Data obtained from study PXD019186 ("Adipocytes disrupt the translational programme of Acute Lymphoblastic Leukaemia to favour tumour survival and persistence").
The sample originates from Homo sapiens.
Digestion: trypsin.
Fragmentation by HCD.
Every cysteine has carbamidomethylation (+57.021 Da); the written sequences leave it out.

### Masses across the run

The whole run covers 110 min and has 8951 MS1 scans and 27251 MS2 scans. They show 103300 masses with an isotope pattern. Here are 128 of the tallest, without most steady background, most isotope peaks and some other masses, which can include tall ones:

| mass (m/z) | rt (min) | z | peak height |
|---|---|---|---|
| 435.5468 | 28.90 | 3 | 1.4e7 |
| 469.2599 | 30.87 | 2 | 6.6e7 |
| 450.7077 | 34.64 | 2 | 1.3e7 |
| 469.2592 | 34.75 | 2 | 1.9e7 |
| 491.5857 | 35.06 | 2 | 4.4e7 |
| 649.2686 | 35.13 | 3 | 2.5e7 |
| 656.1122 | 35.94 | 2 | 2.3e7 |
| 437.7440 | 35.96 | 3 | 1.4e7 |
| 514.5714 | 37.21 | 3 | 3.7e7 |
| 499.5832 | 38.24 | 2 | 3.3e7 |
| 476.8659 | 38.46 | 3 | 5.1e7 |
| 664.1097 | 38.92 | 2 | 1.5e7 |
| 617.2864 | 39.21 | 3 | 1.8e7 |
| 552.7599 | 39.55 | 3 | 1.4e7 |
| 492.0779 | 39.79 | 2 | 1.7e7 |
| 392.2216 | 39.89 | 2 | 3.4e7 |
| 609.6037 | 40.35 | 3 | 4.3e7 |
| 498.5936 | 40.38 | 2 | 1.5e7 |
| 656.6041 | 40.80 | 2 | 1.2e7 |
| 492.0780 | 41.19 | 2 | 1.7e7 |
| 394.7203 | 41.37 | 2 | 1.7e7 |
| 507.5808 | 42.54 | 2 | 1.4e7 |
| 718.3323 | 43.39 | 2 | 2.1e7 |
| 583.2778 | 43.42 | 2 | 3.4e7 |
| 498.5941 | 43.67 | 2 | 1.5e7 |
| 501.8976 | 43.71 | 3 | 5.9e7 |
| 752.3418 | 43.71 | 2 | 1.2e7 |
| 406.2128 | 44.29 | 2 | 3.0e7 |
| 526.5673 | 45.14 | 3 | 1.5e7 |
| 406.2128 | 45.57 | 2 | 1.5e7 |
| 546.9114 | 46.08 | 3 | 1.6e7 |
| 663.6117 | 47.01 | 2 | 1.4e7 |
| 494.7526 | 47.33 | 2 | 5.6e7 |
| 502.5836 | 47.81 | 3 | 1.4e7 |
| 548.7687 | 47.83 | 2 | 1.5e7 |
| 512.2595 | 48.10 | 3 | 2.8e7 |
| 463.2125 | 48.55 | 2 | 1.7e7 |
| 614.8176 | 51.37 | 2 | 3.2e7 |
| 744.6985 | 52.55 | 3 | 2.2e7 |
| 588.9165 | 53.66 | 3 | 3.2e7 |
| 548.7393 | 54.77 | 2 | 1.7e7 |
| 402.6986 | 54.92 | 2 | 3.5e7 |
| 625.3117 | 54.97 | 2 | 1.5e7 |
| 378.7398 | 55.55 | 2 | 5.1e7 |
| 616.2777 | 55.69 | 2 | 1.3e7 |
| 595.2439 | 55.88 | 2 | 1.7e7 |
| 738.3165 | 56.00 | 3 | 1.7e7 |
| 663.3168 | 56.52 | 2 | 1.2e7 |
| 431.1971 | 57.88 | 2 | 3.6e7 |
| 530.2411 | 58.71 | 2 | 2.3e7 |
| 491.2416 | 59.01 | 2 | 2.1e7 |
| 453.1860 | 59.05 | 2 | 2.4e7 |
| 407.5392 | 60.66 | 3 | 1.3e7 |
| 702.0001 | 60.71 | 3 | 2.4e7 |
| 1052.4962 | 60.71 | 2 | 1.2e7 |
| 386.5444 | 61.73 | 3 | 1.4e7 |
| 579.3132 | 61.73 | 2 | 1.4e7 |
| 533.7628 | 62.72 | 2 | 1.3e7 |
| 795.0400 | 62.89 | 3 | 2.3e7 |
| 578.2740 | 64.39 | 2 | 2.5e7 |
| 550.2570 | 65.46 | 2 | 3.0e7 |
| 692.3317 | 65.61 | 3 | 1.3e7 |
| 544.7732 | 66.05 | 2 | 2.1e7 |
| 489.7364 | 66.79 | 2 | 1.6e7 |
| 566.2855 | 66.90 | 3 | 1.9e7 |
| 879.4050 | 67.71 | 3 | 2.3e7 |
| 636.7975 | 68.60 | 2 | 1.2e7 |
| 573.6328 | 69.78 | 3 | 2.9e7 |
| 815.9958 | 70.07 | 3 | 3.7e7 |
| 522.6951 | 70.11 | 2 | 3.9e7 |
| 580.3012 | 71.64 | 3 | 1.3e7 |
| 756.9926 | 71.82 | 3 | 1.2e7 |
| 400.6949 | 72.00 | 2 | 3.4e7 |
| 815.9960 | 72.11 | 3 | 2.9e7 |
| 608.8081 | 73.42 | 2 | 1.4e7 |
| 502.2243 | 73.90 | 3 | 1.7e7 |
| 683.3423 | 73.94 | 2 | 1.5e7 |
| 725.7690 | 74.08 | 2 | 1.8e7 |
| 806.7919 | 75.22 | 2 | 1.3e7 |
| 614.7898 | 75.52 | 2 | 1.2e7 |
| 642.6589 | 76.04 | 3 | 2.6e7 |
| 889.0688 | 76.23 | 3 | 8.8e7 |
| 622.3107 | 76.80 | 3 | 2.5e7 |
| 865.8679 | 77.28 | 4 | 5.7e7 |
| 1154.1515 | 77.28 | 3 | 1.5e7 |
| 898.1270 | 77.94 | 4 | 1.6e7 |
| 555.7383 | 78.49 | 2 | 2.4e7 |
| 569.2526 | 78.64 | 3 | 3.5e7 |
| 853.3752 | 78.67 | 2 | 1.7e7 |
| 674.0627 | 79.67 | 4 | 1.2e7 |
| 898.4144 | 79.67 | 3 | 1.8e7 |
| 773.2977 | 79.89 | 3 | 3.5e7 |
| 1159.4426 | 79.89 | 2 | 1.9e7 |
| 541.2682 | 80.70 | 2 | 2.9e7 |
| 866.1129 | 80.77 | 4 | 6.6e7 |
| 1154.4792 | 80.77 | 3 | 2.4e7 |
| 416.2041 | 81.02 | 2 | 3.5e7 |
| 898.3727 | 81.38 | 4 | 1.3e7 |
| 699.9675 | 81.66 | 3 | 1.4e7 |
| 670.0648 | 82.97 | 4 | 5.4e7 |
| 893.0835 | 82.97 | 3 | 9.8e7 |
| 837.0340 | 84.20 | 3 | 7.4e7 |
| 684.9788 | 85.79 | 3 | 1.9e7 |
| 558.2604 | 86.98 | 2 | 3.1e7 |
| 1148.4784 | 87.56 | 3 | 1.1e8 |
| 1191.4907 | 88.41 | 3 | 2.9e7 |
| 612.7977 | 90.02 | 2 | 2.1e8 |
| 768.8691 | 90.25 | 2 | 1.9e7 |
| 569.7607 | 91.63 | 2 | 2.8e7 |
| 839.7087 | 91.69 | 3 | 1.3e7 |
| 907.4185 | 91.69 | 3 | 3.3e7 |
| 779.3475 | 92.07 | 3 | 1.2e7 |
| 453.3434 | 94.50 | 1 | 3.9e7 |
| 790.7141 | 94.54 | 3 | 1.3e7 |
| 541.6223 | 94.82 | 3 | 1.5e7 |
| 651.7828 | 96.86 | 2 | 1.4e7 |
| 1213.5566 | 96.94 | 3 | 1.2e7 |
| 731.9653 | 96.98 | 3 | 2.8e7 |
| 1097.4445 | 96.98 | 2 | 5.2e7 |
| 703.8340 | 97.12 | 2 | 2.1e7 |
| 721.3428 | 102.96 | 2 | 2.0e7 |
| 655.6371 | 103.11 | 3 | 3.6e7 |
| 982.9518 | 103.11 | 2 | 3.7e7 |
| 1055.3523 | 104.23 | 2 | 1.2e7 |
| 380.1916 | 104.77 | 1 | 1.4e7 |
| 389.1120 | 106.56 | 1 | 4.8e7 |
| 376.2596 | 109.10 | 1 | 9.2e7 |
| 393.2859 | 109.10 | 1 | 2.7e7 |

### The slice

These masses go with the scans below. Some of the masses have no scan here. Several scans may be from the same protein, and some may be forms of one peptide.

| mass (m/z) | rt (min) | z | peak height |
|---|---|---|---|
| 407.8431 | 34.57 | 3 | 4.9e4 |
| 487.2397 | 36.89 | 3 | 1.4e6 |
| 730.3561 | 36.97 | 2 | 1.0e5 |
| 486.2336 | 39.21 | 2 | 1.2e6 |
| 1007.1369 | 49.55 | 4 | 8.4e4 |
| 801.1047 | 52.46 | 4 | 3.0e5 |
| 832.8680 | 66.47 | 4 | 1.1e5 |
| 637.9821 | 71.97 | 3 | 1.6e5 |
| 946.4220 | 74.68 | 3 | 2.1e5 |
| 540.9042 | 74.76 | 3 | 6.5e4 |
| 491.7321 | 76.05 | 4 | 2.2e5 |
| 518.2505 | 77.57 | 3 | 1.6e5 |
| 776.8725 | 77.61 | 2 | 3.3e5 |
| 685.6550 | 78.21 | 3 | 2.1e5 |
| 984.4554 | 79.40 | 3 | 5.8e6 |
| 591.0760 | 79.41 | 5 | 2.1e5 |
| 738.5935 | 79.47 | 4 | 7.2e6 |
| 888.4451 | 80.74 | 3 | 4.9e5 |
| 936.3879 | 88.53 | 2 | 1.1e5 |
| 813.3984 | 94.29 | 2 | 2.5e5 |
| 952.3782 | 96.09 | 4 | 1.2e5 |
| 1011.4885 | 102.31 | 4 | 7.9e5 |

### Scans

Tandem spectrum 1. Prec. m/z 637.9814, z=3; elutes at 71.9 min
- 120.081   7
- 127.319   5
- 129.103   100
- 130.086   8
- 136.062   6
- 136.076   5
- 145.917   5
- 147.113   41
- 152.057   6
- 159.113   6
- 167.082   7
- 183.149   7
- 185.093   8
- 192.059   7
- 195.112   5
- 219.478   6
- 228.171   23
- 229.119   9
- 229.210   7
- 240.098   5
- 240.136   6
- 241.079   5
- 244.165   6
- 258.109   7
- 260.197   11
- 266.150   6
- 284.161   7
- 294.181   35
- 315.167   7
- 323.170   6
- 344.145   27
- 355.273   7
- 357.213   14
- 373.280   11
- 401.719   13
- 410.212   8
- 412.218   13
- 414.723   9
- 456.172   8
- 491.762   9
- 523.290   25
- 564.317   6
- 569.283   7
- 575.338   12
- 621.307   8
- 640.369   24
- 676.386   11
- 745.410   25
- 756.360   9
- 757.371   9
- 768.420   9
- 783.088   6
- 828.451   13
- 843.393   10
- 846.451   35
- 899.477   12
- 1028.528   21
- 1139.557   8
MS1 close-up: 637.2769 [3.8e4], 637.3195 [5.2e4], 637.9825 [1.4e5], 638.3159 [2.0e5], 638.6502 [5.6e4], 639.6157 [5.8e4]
Fragment annotation: 147.113: y1 +K; 260.197: y2 +L; 373.280: y3 +I; 575.338: y5 +SD; 676.386: y6 +T; 228.171: b2 +VK; 357.213: b3 +E; 640.369: b6 +PSV; 768.420: b7 +Q; 129.103: y1-H2O; 130.086: y1-NH3; 355.273: y3-H2O; 745.410: y7-H3PO4; 846.451: y8-H3PO4; 523.290: b5-H2O; 266.150: internal-PSV-H2O; 284.161: internal-PSV; 315.167: internal-SVQ; 412.218: internal-PSVQ
Assignment: VKEPSVQEATS[+79.9663]TSDILK (prob. 90%)

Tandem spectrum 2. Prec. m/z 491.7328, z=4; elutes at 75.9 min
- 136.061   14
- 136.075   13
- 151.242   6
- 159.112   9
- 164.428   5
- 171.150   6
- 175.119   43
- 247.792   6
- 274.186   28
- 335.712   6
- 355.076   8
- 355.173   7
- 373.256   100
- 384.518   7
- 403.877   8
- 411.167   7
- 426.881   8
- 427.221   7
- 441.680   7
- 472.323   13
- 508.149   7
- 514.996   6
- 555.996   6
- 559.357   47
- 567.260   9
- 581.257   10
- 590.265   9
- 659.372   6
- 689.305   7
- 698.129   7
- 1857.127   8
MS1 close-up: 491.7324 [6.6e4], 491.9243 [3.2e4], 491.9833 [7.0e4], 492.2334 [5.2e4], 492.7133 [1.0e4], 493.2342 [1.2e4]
Fragment annotation: 175.119: y1 +R; 274.186: y2 +V; 373.256: y3 +V; 136.075: imm(Y)
Assignment: Y[+79.9663]LAKT[+79.9663]GET[+79.9663]FVKLVVR (prob. 50%); or LQCRSQSDDGPIM[+15.9949]WVR (prob. 5%); or anything else (prob. 45%)

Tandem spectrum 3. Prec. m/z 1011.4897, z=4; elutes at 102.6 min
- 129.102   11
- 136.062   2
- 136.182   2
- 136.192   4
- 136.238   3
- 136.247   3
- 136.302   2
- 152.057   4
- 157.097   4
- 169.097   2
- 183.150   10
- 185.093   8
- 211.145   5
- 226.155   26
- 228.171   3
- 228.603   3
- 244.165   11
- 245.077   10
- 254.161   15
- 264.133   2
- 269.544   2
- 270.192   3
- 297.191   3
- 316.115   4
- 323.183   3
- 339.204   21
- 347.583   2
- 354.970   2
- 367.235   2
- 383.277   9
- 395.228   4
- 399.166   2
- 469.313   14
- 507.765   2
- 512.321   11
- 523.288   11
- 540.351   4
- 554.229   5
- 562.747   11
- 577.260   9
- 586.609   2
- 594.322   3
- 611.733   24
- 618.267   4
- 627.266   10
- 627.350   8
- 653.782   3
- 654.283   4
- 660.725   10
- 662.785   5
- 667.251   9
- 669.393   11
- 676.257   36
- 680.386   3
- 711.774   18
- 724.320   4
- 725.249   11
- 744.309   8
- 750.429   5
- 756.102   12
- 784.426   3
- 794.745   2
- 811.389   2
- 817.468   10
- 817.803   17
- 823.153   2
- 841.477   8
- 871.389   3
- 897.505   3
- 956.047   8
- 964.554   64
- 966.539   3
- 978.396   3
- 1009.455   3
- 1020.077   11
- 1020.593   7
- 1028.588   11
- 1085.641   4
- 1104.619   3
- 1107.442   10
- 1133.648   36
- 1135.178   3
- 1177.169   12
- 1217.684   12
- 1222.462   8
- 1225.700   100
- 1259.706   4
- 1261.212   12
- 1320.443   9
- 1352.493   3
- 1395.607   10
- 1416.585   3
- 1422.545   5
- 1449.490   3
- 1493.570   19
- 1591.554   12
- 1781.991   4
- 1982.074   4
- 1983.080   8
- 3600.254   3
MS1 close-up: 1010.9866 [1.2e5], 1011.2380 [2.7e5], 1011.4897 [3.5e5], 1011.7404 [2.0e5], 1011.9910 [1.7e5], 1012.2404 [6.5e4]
Fragment annotation: none made
Assignment: none found

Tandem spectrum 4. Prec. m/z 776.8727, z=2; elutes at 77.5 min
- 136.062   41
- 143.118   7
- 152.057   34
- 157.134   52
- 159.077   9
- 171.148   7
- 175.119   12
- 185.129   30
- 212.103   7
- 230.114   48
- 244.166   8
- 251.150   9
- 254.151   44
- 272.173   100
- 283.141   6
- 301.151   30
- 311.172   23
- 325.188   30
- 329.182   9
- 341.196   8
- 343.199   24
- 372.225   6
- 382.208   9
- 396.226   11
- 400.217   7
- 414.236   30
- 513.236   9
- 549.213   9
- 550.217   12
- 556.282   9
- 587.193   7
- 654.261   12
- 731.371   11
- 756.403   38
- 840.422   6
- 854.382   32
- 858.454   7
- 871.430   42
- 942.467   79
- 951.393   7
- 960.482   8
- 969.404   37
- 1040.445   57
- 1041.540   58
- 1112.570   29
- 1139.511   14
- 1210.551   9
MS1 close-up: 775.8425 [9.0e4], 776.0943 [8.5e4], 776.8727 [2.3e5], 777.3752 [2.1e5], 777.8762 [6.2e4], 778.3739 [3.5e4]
Fragment annotation: 175.119: y1 +R; 272.173: y2 +P; 654.261: y5 +TNS[+79.9663]; 854.382: y7 +SL; 969.404: y8 +D; 1040.445: y9 +A; 1139.511: y10 +V; 1210.551: y11 +A; 185.129: b2 +AL; 343.199: b4 +SA; 414.236: b5 +A; 341.196: y3-H3PO4; 556.282: y5-H3PO4; 756.403: y7-H3PO4; 871.430: y8-H3PO4; 951.393: y8-H2O; 942.467: y9-H3PO4; 1041.540: y10-H3PO4; 1112.570: y11-H3PO4; 254.151: b3-H2O; 325.188: b4-H2O; 396.226: b5-H2O; 157.134: a2; 244.166: a3; 159.077: internal-SA; 212.103: internal-SAA-H2O; 230.114: internal-SAA; 311.172: internal-LTN-H2O; 329.182: internal-LTN
Assignment: ALSAAVADSLTNS[+79.9663]PR (prob. 95%)

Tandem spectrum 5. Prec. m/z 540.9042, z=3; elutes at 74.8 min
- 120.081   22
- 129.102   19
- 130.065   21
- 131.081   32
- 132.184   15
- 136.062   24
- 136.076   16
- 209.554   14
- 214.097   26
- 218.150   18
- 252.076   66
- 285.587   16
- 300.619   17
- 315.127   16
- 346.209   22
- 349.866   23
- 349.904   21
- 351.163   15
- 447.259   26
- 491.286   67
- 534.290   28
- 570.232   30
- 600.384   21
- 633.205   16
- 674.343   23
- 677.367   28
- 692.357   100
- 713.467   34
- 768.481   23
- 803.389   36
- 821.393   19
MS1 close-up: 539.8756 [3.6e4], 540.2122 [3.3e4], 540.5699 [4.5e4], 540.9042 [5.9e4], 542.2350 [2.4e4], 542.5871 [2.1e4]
Fragment annotation: 218.150: y2 +AK; 346.209: y3 +Q; 447.259: y4 +T; 534.290: y5 +S; 692.357: y7 +GT; 821.393: y8 +E; 129.102: y1-H2O; 674.343: y7-H2O; 803.389: y8-H2O; 315.127: b4-H3PO4
Assignment: S[+79.9663]ASSSWLEGTSTQAK via the M+1 peak (prob. 35%); or SAS[+79.9663]SSWLEGTSTQAK via the M+1 peak (prob. 25%); or SASS[+79.9663]SWLEGTSTQAK via the M+1 peak (prob. 20%); or SASSS[+79.9663]WLEGTSTQAK via the M+1 peak (prob. 15%)

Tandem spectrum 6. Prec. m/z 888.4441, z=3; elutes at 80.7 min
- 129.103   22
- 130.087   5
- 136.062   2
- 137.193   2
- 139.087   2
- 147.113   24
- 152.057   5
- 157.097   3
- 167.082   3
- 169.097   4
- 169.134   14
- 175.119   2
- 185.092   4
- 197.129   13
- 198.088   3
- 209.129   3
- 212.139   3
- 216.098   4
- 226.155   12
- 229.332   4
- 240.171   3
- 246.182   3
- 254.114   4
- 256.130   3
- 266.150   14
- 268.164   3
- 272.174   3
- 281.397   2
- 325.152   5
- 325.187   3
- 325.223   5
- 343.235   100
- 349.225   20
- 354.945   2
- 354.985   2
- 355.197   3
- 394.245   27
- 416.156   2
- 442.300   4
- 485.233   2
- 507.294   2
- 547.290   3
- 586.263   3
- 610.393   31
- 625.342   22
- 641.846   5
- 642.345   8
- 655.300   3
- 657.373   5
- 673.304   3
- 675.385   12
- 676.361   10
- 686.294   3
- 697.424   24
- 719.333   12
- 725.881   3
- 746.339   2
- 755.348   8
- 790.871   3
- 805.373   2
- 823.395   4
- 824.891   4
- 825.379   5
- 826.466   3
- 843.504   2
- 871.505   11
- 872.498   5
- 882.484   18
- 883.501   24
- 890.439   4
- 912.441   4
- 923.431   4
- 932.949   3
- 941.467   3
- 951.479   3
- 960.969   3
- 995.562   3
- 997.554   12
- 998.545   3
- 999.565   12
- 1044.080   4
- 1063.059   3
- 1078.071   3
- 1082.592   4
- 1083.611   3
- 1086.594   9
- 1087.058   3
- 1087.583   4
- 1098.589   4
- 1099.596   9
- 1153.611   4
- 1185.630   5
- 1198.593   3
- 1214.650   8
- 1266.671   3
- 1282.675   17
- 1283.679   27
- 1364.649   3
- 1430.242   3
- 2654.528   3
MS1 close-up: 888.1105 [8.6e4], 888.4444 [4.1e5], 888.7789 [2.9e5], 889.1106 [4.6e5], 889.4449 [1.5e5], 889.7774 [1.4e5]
Fragment annotation: 147.113: y1 +K; 246.182: y2 +V; 343.235: y3 +P; 442.300: y4 +V; 610.393: y6 +PA; 697.424: y7 +S; 883.501: y8 +W; 997.554: y9 +N; 1098.589: y10 +T; 1185.630: y11 +S; 1282.675: y12 +P; 641.846: y12^2; 226.155: b2 +KP; 394.245: b4 +PA; 675.385: b7 +PPS; 871.505: b9 +PV; 999.565: b10 +Q; 1086.594: b11 +S; 1214.650: b12 +Q; 129.103: y1-H2O; 130.087: y1-NH3; 325.223: y3-H2O; 676.361: y13-H3PO4^2; 209.129: b2-NH3; 657.373: b7-H2O; 1283.679: b13-H3PO4; 642.345: b13-H3PO4^2; 824.891: b16-H2O^2; 825.379: b16-NH3^2; 843.504: a9; 157.097: internal-PS-CO; 167.082: internal-PS-H2O; 169.097: internal-PA; 169.134: internal-PV-CO; 185.092: internal-PS; 197.129: internal-PV; 198.088: internal-QS-H2O; 216.098: internal-QS; 256.130: internal-SPA; 266.150: internal-PPA; 268.164: internal-PAV; 325.187: internal-PVQ; 355.197: internal-SPAV; 547.290: internal-PPAPPS; 586.263: internal-PSTNW
Assignment: KPPAPPSPVQSQS[+79.9663]PSTNWSPAVPVK (prob. 99%)

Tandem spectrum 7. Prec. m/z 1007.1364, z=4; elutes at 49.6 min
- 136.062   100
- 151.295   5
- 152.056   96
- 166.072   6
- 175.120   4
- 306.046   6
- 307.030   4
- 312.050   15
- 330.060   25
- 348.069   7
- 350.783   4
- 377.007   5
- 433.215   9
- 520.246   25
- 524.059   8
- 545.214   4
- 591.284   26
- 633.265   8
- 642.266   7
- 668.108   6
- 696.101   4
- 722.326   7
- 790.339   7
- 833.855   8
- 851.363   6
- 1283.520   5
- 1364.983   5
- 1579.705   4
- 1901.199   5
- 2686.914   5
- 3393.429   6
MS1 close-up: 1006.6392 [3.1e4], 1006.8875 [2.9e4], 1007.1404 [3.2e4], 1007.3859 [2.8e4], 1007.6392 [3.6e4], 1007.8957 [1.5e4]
Fragment annotation: 175.120: y1 +R; 433.215: y4 +GSN; 520.246: y5 +S; 591.284: y6 +A; 722.326: y7 +M; 851.363: y8 +E; 1283.520: b13; 642.266: b13^2; 790.339: b16^2 +PAQ; 833.855: b17^2 +S; 633.265: b13-H2O^2
Assignment: HNSDAHSTTSSASPAQSPCYSNQSDDGS[+79.9663]DTEMASGSNR via the M+2 peak (prob. 15%); or HNSDAHSTTSSASPAQSPCYSNQS[+79.9663]DDGSDTEMASGSNR via the M+2 peak (prob. 15%); or HNSDAHSTTSSASPAQSPCYS[+79.9663]NQSDDGSDTEMASGSNR via the M+2 peak (prob. 10%); or HNSDAHSTTSSASPAQSPCYSNQSDDGSDT[+79.9663]EMASGSNR via the M+2 peak (prob. 5%); or anything else (prob. 55%)

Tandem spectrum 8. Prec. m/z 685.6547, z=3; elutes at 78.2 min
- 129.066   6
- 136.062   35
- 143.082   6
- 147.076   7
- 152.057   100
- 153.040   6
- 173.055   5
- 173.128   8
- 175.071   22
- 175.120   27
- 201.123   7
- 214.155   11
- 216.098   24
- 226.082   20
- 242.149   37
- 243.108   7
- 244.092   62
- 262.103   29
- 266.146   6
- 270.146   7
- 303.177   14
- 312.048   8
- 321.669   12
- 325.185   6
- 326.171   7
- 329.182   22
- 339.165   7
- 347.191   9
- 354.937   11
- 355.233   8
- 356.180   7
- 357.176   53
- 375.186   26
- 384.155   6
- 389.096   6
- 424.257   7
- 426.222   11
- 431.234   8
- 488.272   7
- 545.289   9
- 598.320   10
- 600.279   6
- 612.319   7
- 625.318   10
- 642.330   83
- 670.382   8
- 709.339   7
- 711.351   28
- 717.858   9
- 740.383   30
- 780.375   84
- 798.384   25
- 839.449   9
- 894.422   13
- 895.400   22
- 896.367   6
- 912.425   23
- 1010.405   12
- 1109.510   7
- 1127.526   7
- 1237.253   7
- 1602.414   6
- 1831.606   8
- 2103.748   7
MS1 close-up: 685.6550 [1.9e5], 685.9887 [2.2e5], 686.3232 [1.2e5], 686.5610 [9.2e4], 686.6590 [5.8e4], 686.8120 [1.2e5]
Fragment annotation: 175.120: y1 +R; 303.177: y2 +Q; 431.234: y3 +Q; 642.330: y5 +PN; 321.669: y5^2; 896.367: y7 +SS[+79.9663]; 1010.405: y8 +N; 175.071: b2 +SS; 262.103: b3 +S; 375.186: b4 +L; 488.272: b5 +I; 711.351: y6-H3PO4; 356.180: y6-H3PO4^2; 798.384: y7-H3PO4; 912.425: y8-H3PO4; 1127.526: y10-H3PO4; 244.092: b3-H2O; 357.176: b4-H2O; 598.320: b6-H2O; 147.076: a2; 347.191: a4; 173.128: internal-SL-CO; 201.123: internal-SL; 214.155: internal-IQ-CO; 216.098: internal-SQ; 242.149: internal-IQ; 243.108: internal-QN; 355.233: internal-LIQ
Assignment: SSSLIQLTSQNSS[+79.9663]PNQQR (prob. 99%)

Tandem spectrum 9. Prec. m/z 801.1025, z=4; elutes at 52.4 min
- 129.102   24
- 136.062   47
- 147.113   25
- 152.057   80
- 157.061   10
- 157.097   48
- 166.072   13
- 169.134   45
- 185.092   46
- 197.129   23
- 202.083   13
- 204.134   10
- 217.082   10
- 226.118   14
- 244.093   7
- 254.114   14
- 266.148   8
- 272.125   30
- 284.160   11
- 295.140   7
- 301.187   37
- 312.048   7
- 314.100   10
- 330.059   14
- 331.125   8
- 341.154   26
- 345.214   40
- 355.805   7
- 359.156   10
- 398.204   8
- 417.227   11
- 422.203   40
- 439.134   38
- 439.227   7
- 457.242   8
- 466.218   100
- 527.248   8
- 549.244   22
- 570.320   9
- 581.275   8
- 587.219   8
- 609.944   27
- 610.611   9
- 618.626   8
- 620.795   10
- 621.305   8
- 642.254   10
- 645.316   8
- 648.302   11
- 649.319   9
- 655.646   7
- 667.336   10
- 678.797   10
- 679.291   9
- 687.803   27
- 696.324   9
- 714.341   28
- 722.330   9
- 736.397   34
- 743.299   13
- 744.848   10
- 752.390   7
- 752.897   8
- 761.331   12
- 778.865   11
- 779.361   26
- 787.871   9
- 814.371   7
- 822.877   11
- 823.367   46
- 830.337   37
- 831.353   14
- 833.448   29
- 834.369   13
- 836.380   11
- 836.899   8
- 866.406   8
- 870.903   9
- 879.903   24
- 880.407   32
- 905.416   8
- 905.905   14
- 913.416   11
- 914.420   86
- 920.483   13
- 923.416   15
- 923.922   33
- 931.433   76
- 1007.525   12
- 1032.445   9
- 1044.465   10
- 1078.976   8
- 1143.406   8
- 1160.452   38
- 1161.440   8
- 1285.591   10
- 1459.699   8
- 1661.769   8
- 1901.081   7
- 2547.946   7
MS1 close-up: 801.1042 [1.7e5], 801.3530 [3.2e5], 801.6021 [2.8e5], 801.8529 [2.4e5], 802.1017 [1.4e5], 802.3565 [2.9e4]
Fragment annotation: 147.113: y1 +K; 204.134: y2 +G; 301.187: y3 +P; 642.254: y6 +SSS[+79.9663]; 743.299: y7 +T; 830.337: y8 +S; 1160.452: y11 +SNE; 678.797: y13^2 +PV; 185.092: b2 +SP; 272.125: b3 +S; 722.330: b15^2; 823.367: b17^2 +SD; 549.244: b17^3; 879.903: b18^2 +I; 923.416: b19^2 +S; 648.302: b20^3 +P; 129.102: y1-H2O; 284.160: y3-NH3; 457.242: y5-H3PO4; 645.316: y7-H3PO4; 1143.406: y11-NH3; 581.275: y12-H3PO4^2; 254.114: b3-H2O; 814.371: b17-H2O^2; 870.903: b18-H2O^2; 914.420: b19-H2O^2; 157.097: a2; 331.125: internal-SNE; 359.156: internal-SPSS; 398.204: internal-PVSN; 527.248: internal-PVSNE; 880.407: b18^2 M+1
Assignment: SPSPSSPAAVNHHSSSDISPVSNESTSSS[+79.9663]PGK (prob. 60%); or SPSPSSPAAVNHHSSSDISPVSNESTSS[+79.9663]SPGK (prob. 20%); or SPSPSSPAAVNHHSSSDISPVSNESTS[+79.9663]SSPGK (prob. 5%)

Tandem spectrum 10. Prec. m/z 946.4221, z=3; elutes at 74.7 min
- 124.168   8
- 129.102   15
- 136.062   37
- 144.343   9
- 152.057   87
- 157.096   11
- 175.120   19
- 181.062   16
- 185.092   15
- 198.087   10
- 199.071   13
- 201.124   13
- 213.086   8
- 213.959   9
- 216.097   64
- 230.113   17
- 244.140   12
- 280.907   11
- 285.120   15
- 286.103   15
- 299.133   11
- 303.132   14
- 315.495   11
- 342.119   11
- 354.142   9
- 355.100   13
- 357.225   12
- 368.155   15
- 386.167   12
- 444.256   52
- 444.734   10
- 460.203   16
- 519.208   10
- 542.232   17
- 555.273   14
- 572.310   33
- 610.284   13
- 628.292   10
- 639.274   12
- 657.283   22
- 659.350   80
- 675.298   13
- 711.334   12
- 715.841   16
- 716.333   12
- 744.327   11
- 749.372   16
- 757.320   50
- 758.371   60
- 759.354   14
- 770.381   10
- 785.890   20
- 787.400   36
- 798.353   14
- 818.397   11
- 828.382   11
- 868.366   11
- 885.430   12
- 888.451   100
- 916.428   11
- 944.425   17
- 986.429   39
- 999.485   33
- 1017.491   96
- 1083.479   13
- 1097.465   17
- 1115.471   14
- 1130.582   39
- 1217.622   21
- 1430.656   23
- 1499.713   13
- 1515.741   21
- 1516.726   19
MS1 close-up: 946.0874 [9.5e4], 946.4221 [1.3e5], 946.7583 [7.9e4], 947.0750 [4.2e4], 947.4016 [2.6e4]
Fragment annotation: 175.120: y1 +R; 342.119: y2 +S[+79.9663]; 542.232: y4 +SL; 757.320: y6 +SQ; 986.429: y8 +TQ; 1115.471: y9 +E; 216.097: b2 +SQ; 303.132: b3 +S; 519.208: b5 +SE; 675.298: b7 +GV; 244.140: y2-H3PO4; 357.225: y3-H3PO4; 444.256: y4-H3PO4; 572.310: y5-H3PO4; 659.350: y6-H3PO4; 787.400: y7-H3PO4; 868.366: y7-NH3; 888.451: y8-H3PO4; 444.734: y8-H3PO4^2; 1017.491: y9-H3PO4; 1097.465: y9-H2O; 1130.582: y10-H3PO4; 1217.622: y11-H3PO4; 1515.741: y14-H3PO4; 758.371: y14-H3PO4^2; 798.353: y14-H2O^2; 198.087: b2-H2O; 199.071: b2-NH3; 285.120: b3-H2O; 286.103: b3-NH3; 657.283: b7-H2O; 744.327: b8-H2O; 944.425: b10-H2O; 129.102: internal-GV-CO; 157.096: internal-GV; 185.092: internal-SP; 201.124: internal-SL; 230.113: internal-TQ; 299.133: internal-PSN; 386.167: internal-SPSN; 628.292: internal-PSNSLE
Assignment: SQSSEGVSSLSSSPSNSLETQSQSLS[+79.9663]R via the M+1 peak (prob. 99%)

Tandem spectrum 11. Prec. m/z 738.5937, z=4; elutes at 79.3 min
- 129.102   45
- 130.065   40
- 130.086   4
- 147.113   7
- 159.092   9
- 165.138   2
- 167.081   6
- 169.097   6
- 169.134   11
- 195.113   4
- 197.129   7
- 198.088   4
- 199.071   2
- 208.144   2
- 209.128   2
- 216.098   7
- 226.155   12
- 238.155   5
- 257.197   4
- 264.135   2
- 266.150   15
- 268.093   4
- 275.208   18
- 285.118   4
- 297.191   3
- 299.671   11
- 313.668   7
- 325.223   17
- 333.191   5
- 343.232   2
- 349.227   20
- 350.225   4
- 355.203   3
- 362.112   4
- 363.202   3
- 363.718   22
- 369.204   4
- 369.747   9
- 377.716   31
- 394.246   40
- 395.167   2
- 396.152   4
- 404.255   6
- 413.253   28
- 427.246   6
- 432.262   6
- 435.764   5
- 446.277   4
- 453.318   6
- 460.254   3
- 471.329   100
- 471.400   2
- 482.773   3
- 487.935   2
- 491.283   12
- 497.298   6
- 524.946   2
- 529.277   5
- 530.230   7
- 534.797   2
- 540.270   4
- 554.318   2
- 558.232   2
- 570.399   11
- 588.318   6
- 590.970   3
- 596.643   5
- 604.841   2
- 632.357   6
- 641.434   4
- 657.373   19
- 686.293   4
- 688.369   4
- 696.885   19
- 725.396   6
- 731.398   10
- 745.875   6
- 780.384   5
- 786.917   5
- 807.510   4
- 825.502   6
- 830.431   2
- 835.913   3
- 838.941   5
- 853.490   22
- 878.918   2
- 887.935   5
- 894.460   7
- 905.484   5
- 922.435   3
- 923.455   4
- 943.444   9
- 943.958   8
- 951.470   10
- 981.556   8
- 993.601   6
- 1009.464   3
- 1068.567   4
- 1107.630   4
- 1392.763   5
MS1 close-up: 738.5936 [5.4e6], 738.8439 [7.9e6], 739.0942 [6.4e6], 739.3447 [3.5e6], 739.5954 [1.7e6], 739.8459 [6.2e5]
Relative to scan 6, the neutral mass is about 288.04 Da heavier. Recurring here: scan 6's b2, b4 and y1.
Fragment annotation: 147.113: y1 +K; 275.208: y2 +K; 471.329: y4 +PV; 570.399: y5 +V; 641.434: y6 +A; 369.747: y7^2 +P; 905.484: y8 +S[+79.9663]; 745.875: y13^2; 226.155: b2 +KP; 394.246: b4 +PA; 951.470: b9; 540.270: b10^2 +Q; 129.102: y1-H2O; 130.086: y1-NH3; 257.197: y2-H2O; 453.318: y4-H2O; 807.510: y8-H3PO4; 404.255: y8-H3PO4^2; 497.298: y9-H3PO4^2; 1107.630: y10-H3PO4; 554.318: y10-H3PO4^2; 604.841: y11-H3PO4^2; 1392.763: y13-H3PO4; 696.885: y13-H3PO4^2; 780.384: y14-H3PO4^2; 887.935: y16-H3PO4^2; 208.144: b2-H2O; 209.128: b2-NH3; 657.373: b7-H3PO4; 377.716: b8-H3PO4^2; 853.490: b9-H3PO4; 427.246: b9-H3PO4^2; 981.556: b10-H3PO4; 491.283: b10-H3PO4^2; 534.797: b11-H3PO4^2; 169.097: internal-PA; 169.134: internal-PV-CO; 195.113: internal-PP; 197.129: internal-PV; 198.088: internal-QS-H2O; 216.098: internal-QS; 266.150: internal-PPA; 325.223: internal-PVK; 362.112: internal-PPS[+79.9663]; 363.202: internal-PPAP; 460.254: internal-PPAPP; 558.232: internal-PPS[+79.9663]PV; 686.293: internal-PPS[+79.9663]PVQ; 159.092: imm(W)
Assignment: KPPAPPS[+79.9663]PVQSQS[+79.9663]PSTNWS[+79.9663]PAVPVKK (prob. 95%)

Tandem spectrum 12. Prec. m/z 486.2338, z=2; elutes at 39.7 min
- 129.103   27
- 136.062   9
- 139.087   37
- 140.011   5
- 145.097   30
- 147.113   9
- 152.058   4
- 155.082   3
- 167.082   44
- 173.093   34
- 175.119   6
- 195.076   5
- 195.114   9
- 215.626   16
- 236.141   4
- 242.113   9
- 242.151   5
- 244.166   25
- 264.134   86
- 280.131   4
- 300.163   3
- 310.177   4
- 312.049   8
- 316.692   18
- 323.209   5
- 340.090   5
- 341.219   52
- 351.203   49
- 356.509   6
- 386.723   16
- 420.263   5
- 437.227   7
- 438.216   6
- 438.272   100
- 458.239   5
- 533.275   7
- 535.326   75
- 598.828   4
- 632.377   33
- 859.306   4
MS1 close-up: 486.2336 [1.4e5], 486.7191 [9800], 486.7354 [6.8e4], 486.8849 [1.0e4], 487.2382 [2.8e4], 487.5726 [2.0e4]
Fragment annotation: 147.113: y1 +K; 244.166: y2 +P; 341.219: y3 +P; 438.272: y4 +P; 535.326: y5 +P; 632.377: y6 +P; 316.692: y6^2; 173.093: b2 +TA; 340.090: b3 +S[+79.9663]; 129.103: y1-H2O; 323.209: y3-H2O; 420.263: y4-H2O; 351.203: y7-H3PO4^2; 386.723: y8-H3PO4^2; 155.082: b2-H2O; 242.113: b3-H3PO4; 533.275: b6-H3PO4; 145.097: a2; 195.114: internal-PP
Assignment: TAS[+79.9663]PPPPPK (prob. 99%)

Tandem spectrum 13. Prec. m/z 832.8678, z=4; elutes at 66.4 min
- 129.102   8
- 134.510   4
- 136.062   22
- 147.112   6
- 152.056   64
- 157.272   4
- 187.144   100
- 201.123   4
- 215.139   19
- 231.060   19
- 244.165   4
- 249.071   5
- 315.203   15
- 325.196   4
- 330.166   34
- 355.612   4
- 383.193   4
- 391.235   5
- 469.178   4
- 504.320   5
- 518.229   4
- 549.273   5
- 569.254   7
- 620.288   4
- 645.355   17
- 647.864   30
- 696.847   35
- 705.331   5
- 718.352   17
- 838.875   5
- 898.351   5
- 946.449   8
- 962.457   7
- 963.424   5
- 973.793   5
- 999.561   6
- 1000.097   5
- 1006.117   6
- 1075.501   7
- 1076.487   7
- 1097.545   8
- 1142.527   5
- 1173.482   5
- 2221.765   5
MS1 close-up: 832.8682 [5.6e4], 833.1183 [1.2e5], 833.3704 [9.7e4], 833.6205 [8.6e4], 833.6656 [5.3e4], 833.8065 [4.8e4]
Fragment annotation: 147.112: y1 +K; 645.355: y6; 963.424: y8 +HT[+79.9663]; 838.875: y15^2; 1076.487: y30^3; 215.139: b2 +TI; 330.166: b3 +D; 129.102: y1-H2O; 315.203: y3-H2O; 187.144: a2
Assignment: TIDLGAAAHYTGDKAS[+79.9663]PDQNASTHT[+79.9663]PQSSVK (prob. 40%); or TIDLGAAAHYT[+79.9663]GDKASPDQNASTHT[+79.9663]PQSSVK (prob. 5%); or TIDLGAAAHY[+79.9663]TGDKASPDQNASTHT[+79.9663]PQSSVK (prob. 5%); or anything else (prob. 50%)

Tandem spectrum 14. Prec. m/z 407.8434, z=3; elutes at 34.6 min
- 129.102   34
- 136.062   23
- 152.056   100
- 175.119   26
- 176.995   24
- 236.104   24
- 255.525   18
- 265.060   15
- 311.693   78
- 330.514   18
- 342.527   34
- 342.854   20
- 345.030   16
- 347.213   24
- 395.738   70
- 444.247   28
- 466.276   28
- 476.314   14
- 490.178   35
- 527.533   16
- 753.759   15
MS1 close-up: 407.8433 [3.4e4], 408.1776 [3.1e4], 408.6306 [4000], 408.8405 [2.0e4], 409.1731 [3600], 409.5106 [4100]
Fragment annotation: 175.119: y1 +R; 311.693: y5^2; 347.213: y6^2 +A; 395.738: y7^2 +P; 265.060: b2 +S[+79.9663]P
Assignment: S[+79.9663]PS[+79.9663]PAPPPRR (prob. 99%)

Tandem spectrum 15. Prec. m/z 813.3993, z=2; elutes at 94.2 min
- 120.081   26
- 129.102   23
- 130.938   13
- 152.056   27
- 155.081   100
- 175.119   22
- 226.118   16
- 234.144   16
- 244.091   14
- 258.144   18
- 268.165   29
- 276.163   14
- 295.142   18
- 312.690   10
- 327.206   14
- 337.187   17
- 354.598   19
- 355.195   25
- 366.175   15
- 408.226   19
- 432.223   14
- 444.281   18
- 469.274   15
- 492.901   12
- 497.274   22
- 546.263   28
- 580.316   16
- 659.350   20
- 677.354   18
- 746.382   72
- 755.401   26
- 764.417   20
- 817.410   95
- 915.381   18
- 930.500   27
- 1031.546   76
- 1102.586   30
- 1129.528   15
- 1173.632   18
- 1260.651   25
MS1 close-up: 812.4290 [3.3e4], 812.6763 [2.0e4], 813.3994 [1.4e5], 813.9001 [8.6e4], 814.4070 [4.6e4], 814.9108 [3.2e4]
Fragment annotation: 175.119: y1 +R; 915.381: y9; 1129.528: y11 +TL; 155.081: b2 +PG; 268.165: b3 +L; 355.195: b4 +S; 497.274: b6 +AA; 432.223: y4-H3PO4; 546.263: y6-H3PO4; 659.350: y7-H3PO4; 746.382: y8-H3PO4; 817.410: y9-H3PO4; 930.500: y10-H3PO4; 1031.546: y11-H3PO4; 1102.586: y12-H3PO4; 1173.632: y13-H3PO4; 1260.651: y14-H3PO4; 337.187: b4-H2O; 408.226: b5-H2O; 580.316: b7-H2O; 469.274: a6; 764.417: p-H3PO4^2; 258.144: internal-GLS
Assignment: PGLSAATLASLGGTSS[+79.9663]R (prob. 50%); or PGLSAATLASLGGTS[+79.9663]SR (prob. 30%); or PGLSAATLASLGGT[+79.9663]SSR (prob. 20%)

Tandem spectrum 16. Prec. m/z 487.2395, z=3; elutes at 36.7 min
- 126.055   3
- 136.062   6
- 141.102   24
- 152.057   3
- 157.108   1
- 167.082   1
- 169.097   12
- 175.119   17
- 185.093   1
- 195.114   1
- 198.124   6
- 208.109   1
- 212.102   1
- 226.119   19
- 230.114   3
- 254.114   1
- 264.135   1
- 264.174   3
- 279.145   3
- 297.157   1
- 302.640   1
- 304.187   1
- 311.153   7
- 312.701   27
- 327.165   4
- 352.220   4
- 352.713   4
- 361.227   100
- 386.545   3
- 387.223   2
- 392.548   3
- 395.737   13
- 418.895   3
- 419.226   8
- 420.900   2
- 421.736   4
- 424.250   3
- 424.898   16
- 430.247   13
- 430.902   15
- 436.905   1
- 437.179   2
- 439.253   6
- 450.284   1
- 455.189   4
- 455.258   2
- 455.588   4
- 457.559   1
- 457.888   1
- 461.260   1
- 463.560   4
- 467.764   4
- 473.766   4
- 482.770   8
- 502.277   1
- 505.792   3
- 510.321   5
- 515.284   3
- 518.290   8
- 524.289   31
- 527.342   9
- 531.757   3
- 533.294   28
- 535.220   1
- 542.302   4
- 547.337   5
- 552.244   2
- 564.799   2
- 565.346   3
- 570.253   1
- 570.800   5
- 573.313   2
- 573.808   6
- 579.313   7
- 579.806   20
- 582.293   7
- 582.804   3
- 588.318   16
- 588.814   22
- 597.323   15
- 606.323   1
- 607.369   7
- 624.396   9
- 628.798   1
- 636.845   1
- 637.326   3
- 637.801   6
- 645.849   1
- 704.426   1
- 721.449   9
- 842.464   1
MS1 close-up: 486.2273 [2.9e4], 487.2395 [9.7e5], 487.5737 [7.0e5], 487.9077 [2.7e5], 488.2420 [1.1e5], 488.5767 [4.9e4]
Fragment annotation: 175.119: y1 +R; 527.342: y4 +PVR; 264.174: y4^2; 624.396: y5 +P; 312.701: y5^2; 721.449: y6 +P; 361.227: y6^2; 531.757: y9^2 +SSS[+79.9663]; 463.560: y12^3 +PQT; 169.097: b2 +AP; 297.157: b3 +Q; 157.108: y1-H2O; 510.321: y4-NH3; 607.369: y5-NH3; 304.187: y5-NH3^2; 704.426: y6-NH3; 352.713: y6-NH3^2; 395.737: y7-H3PO4^2; 439.253: y8-H3PO4^2; 482.770: y9-H3PO4^2; 533.294: y10-H3PO4^2; 597.323: y11-H3PO4^2; 637.801: y11-NH3^2; 645.849: y12-H3PO4^2; 279.145: b3-H2O; 141.102: a2; 195.114: internal-PP; 198.124: internal-PQ-CO; 212.102: internal-QT-H2O; 226.119: internal-PQ; 230.114: internal-QT; 327.165: internal-PQT; 450.284: internal-PPVR; 547.337: internal-PPPVR
Assignment: APQTSSS[+79.9663]PPPVRR (prob. 95%)

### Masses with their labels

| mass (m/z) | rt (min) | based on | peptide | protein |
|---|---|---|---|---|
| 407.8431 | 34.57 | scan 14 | S[+79.9663]PS[+79.9663]PAPPPRR | SRRM1 |
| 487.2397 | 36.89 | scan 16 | APQTSSS[+79.9663]PPPVRR | SRRM1 |
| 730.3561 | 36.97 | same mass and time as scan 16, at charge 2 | APQTSSS[+79.9663]PPPVRR | SRRM1 |
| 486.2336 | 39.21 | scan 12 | TAS[+79.9663]PPPPPK | SRRM1 |
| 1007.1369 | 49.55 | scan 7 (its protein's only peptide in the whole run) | HNSDAHSTTSSASPAQSPCYSNQSDDGS[+79.9663]DTEMASGSNR via the M+2 peak (only a guess) | SINHCAF, if the peptide is right (rests on one peptide) |
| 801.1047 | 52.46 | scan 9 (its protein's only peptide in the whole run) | SPSPSSPAAVNHHSSSDISPVSNESTSSS[+79.9663]PGK (site uncertain) | PEX14 (rests on one peptide) |
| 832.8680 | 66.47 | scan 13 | TIDLGAAAHYTGDKAS[+79.9663]PDQNASTHT[+79.9663]PQSSVK (only a guess) | CLINT1, if the peptide is right |
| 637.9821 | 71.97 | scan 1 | VKEPSVQEATS[+79.9663]TSDILK | SRRM1 |
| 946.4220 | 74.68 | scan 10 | SQSSEGVSSLSSSPSNSLETQSQSLS[+79.9663]R via the M+1 peak | UBE4B |
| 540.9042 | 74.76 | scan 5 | S[+79.9663]ASSSWLEGTSTQAK via the M+1 peak (site uncertain) | PPP1R12C |
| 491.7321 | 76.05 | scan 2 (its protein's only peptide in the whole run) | Y[+79.9663]LAKT[+79.9663]GET[+79.9663]FVKLVVR (only a guess) | DOCK1, if the peptide is right (rests on one peptide) |
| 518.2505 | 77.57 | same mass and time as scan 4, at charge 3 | ALSAAVADSLTNS[+79.9663]PR | GSE1 |
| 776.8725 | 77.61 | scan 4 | ALSAAVADSLTNS[+79.9663]PR | GSE1 |
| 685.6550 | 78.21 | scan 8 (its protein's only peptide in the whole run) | SSSLIQLTSQNSS[+79.9663]PNQQR | CPSF4 (rests on one peptide) |
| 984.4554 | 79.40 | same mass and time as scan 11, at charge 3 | KPPAPPS[+79.9663]PVQSQS[+79.9663]PSTNWS[+79.9663]PAVPVKK | SRRM1 |
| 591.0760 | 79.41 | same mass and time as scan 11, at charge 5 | KPPAPPS[+79.9663]PVQSQS[+79.9663]PSTNWS[+79.9663]PAVPVKK | SRRM1 |
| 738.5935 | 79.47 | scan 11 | KPPAPPS[+79.9663]PVQSQS[+79.9663]PSTNWS[+79.9663]PAVPVKK | SRRM1 |
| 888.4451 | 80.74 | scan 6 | KPPAPPSPVQSQS[+79.9663]PSTNWSPAVPVK | SRRM1 |
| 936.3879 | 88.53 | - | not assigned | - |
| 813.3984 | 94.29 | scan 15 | PGLSAATLASLGGTSS[+79.9663]R (site uncertain) | LRRFIP1 |
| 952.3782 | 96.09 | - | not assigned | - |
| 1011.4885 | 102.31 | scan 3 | not assigned | - |

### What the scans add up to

- Scans 1, 6, 11, 12, 14 and 16: 6 peptides of Serine/arginine repetitive matrix protein 1 (SRRM1, Q8IYB3). These scans cover residues 230-246, 560-569, 614-622, 690-702 and 763-788 of its 904 residues.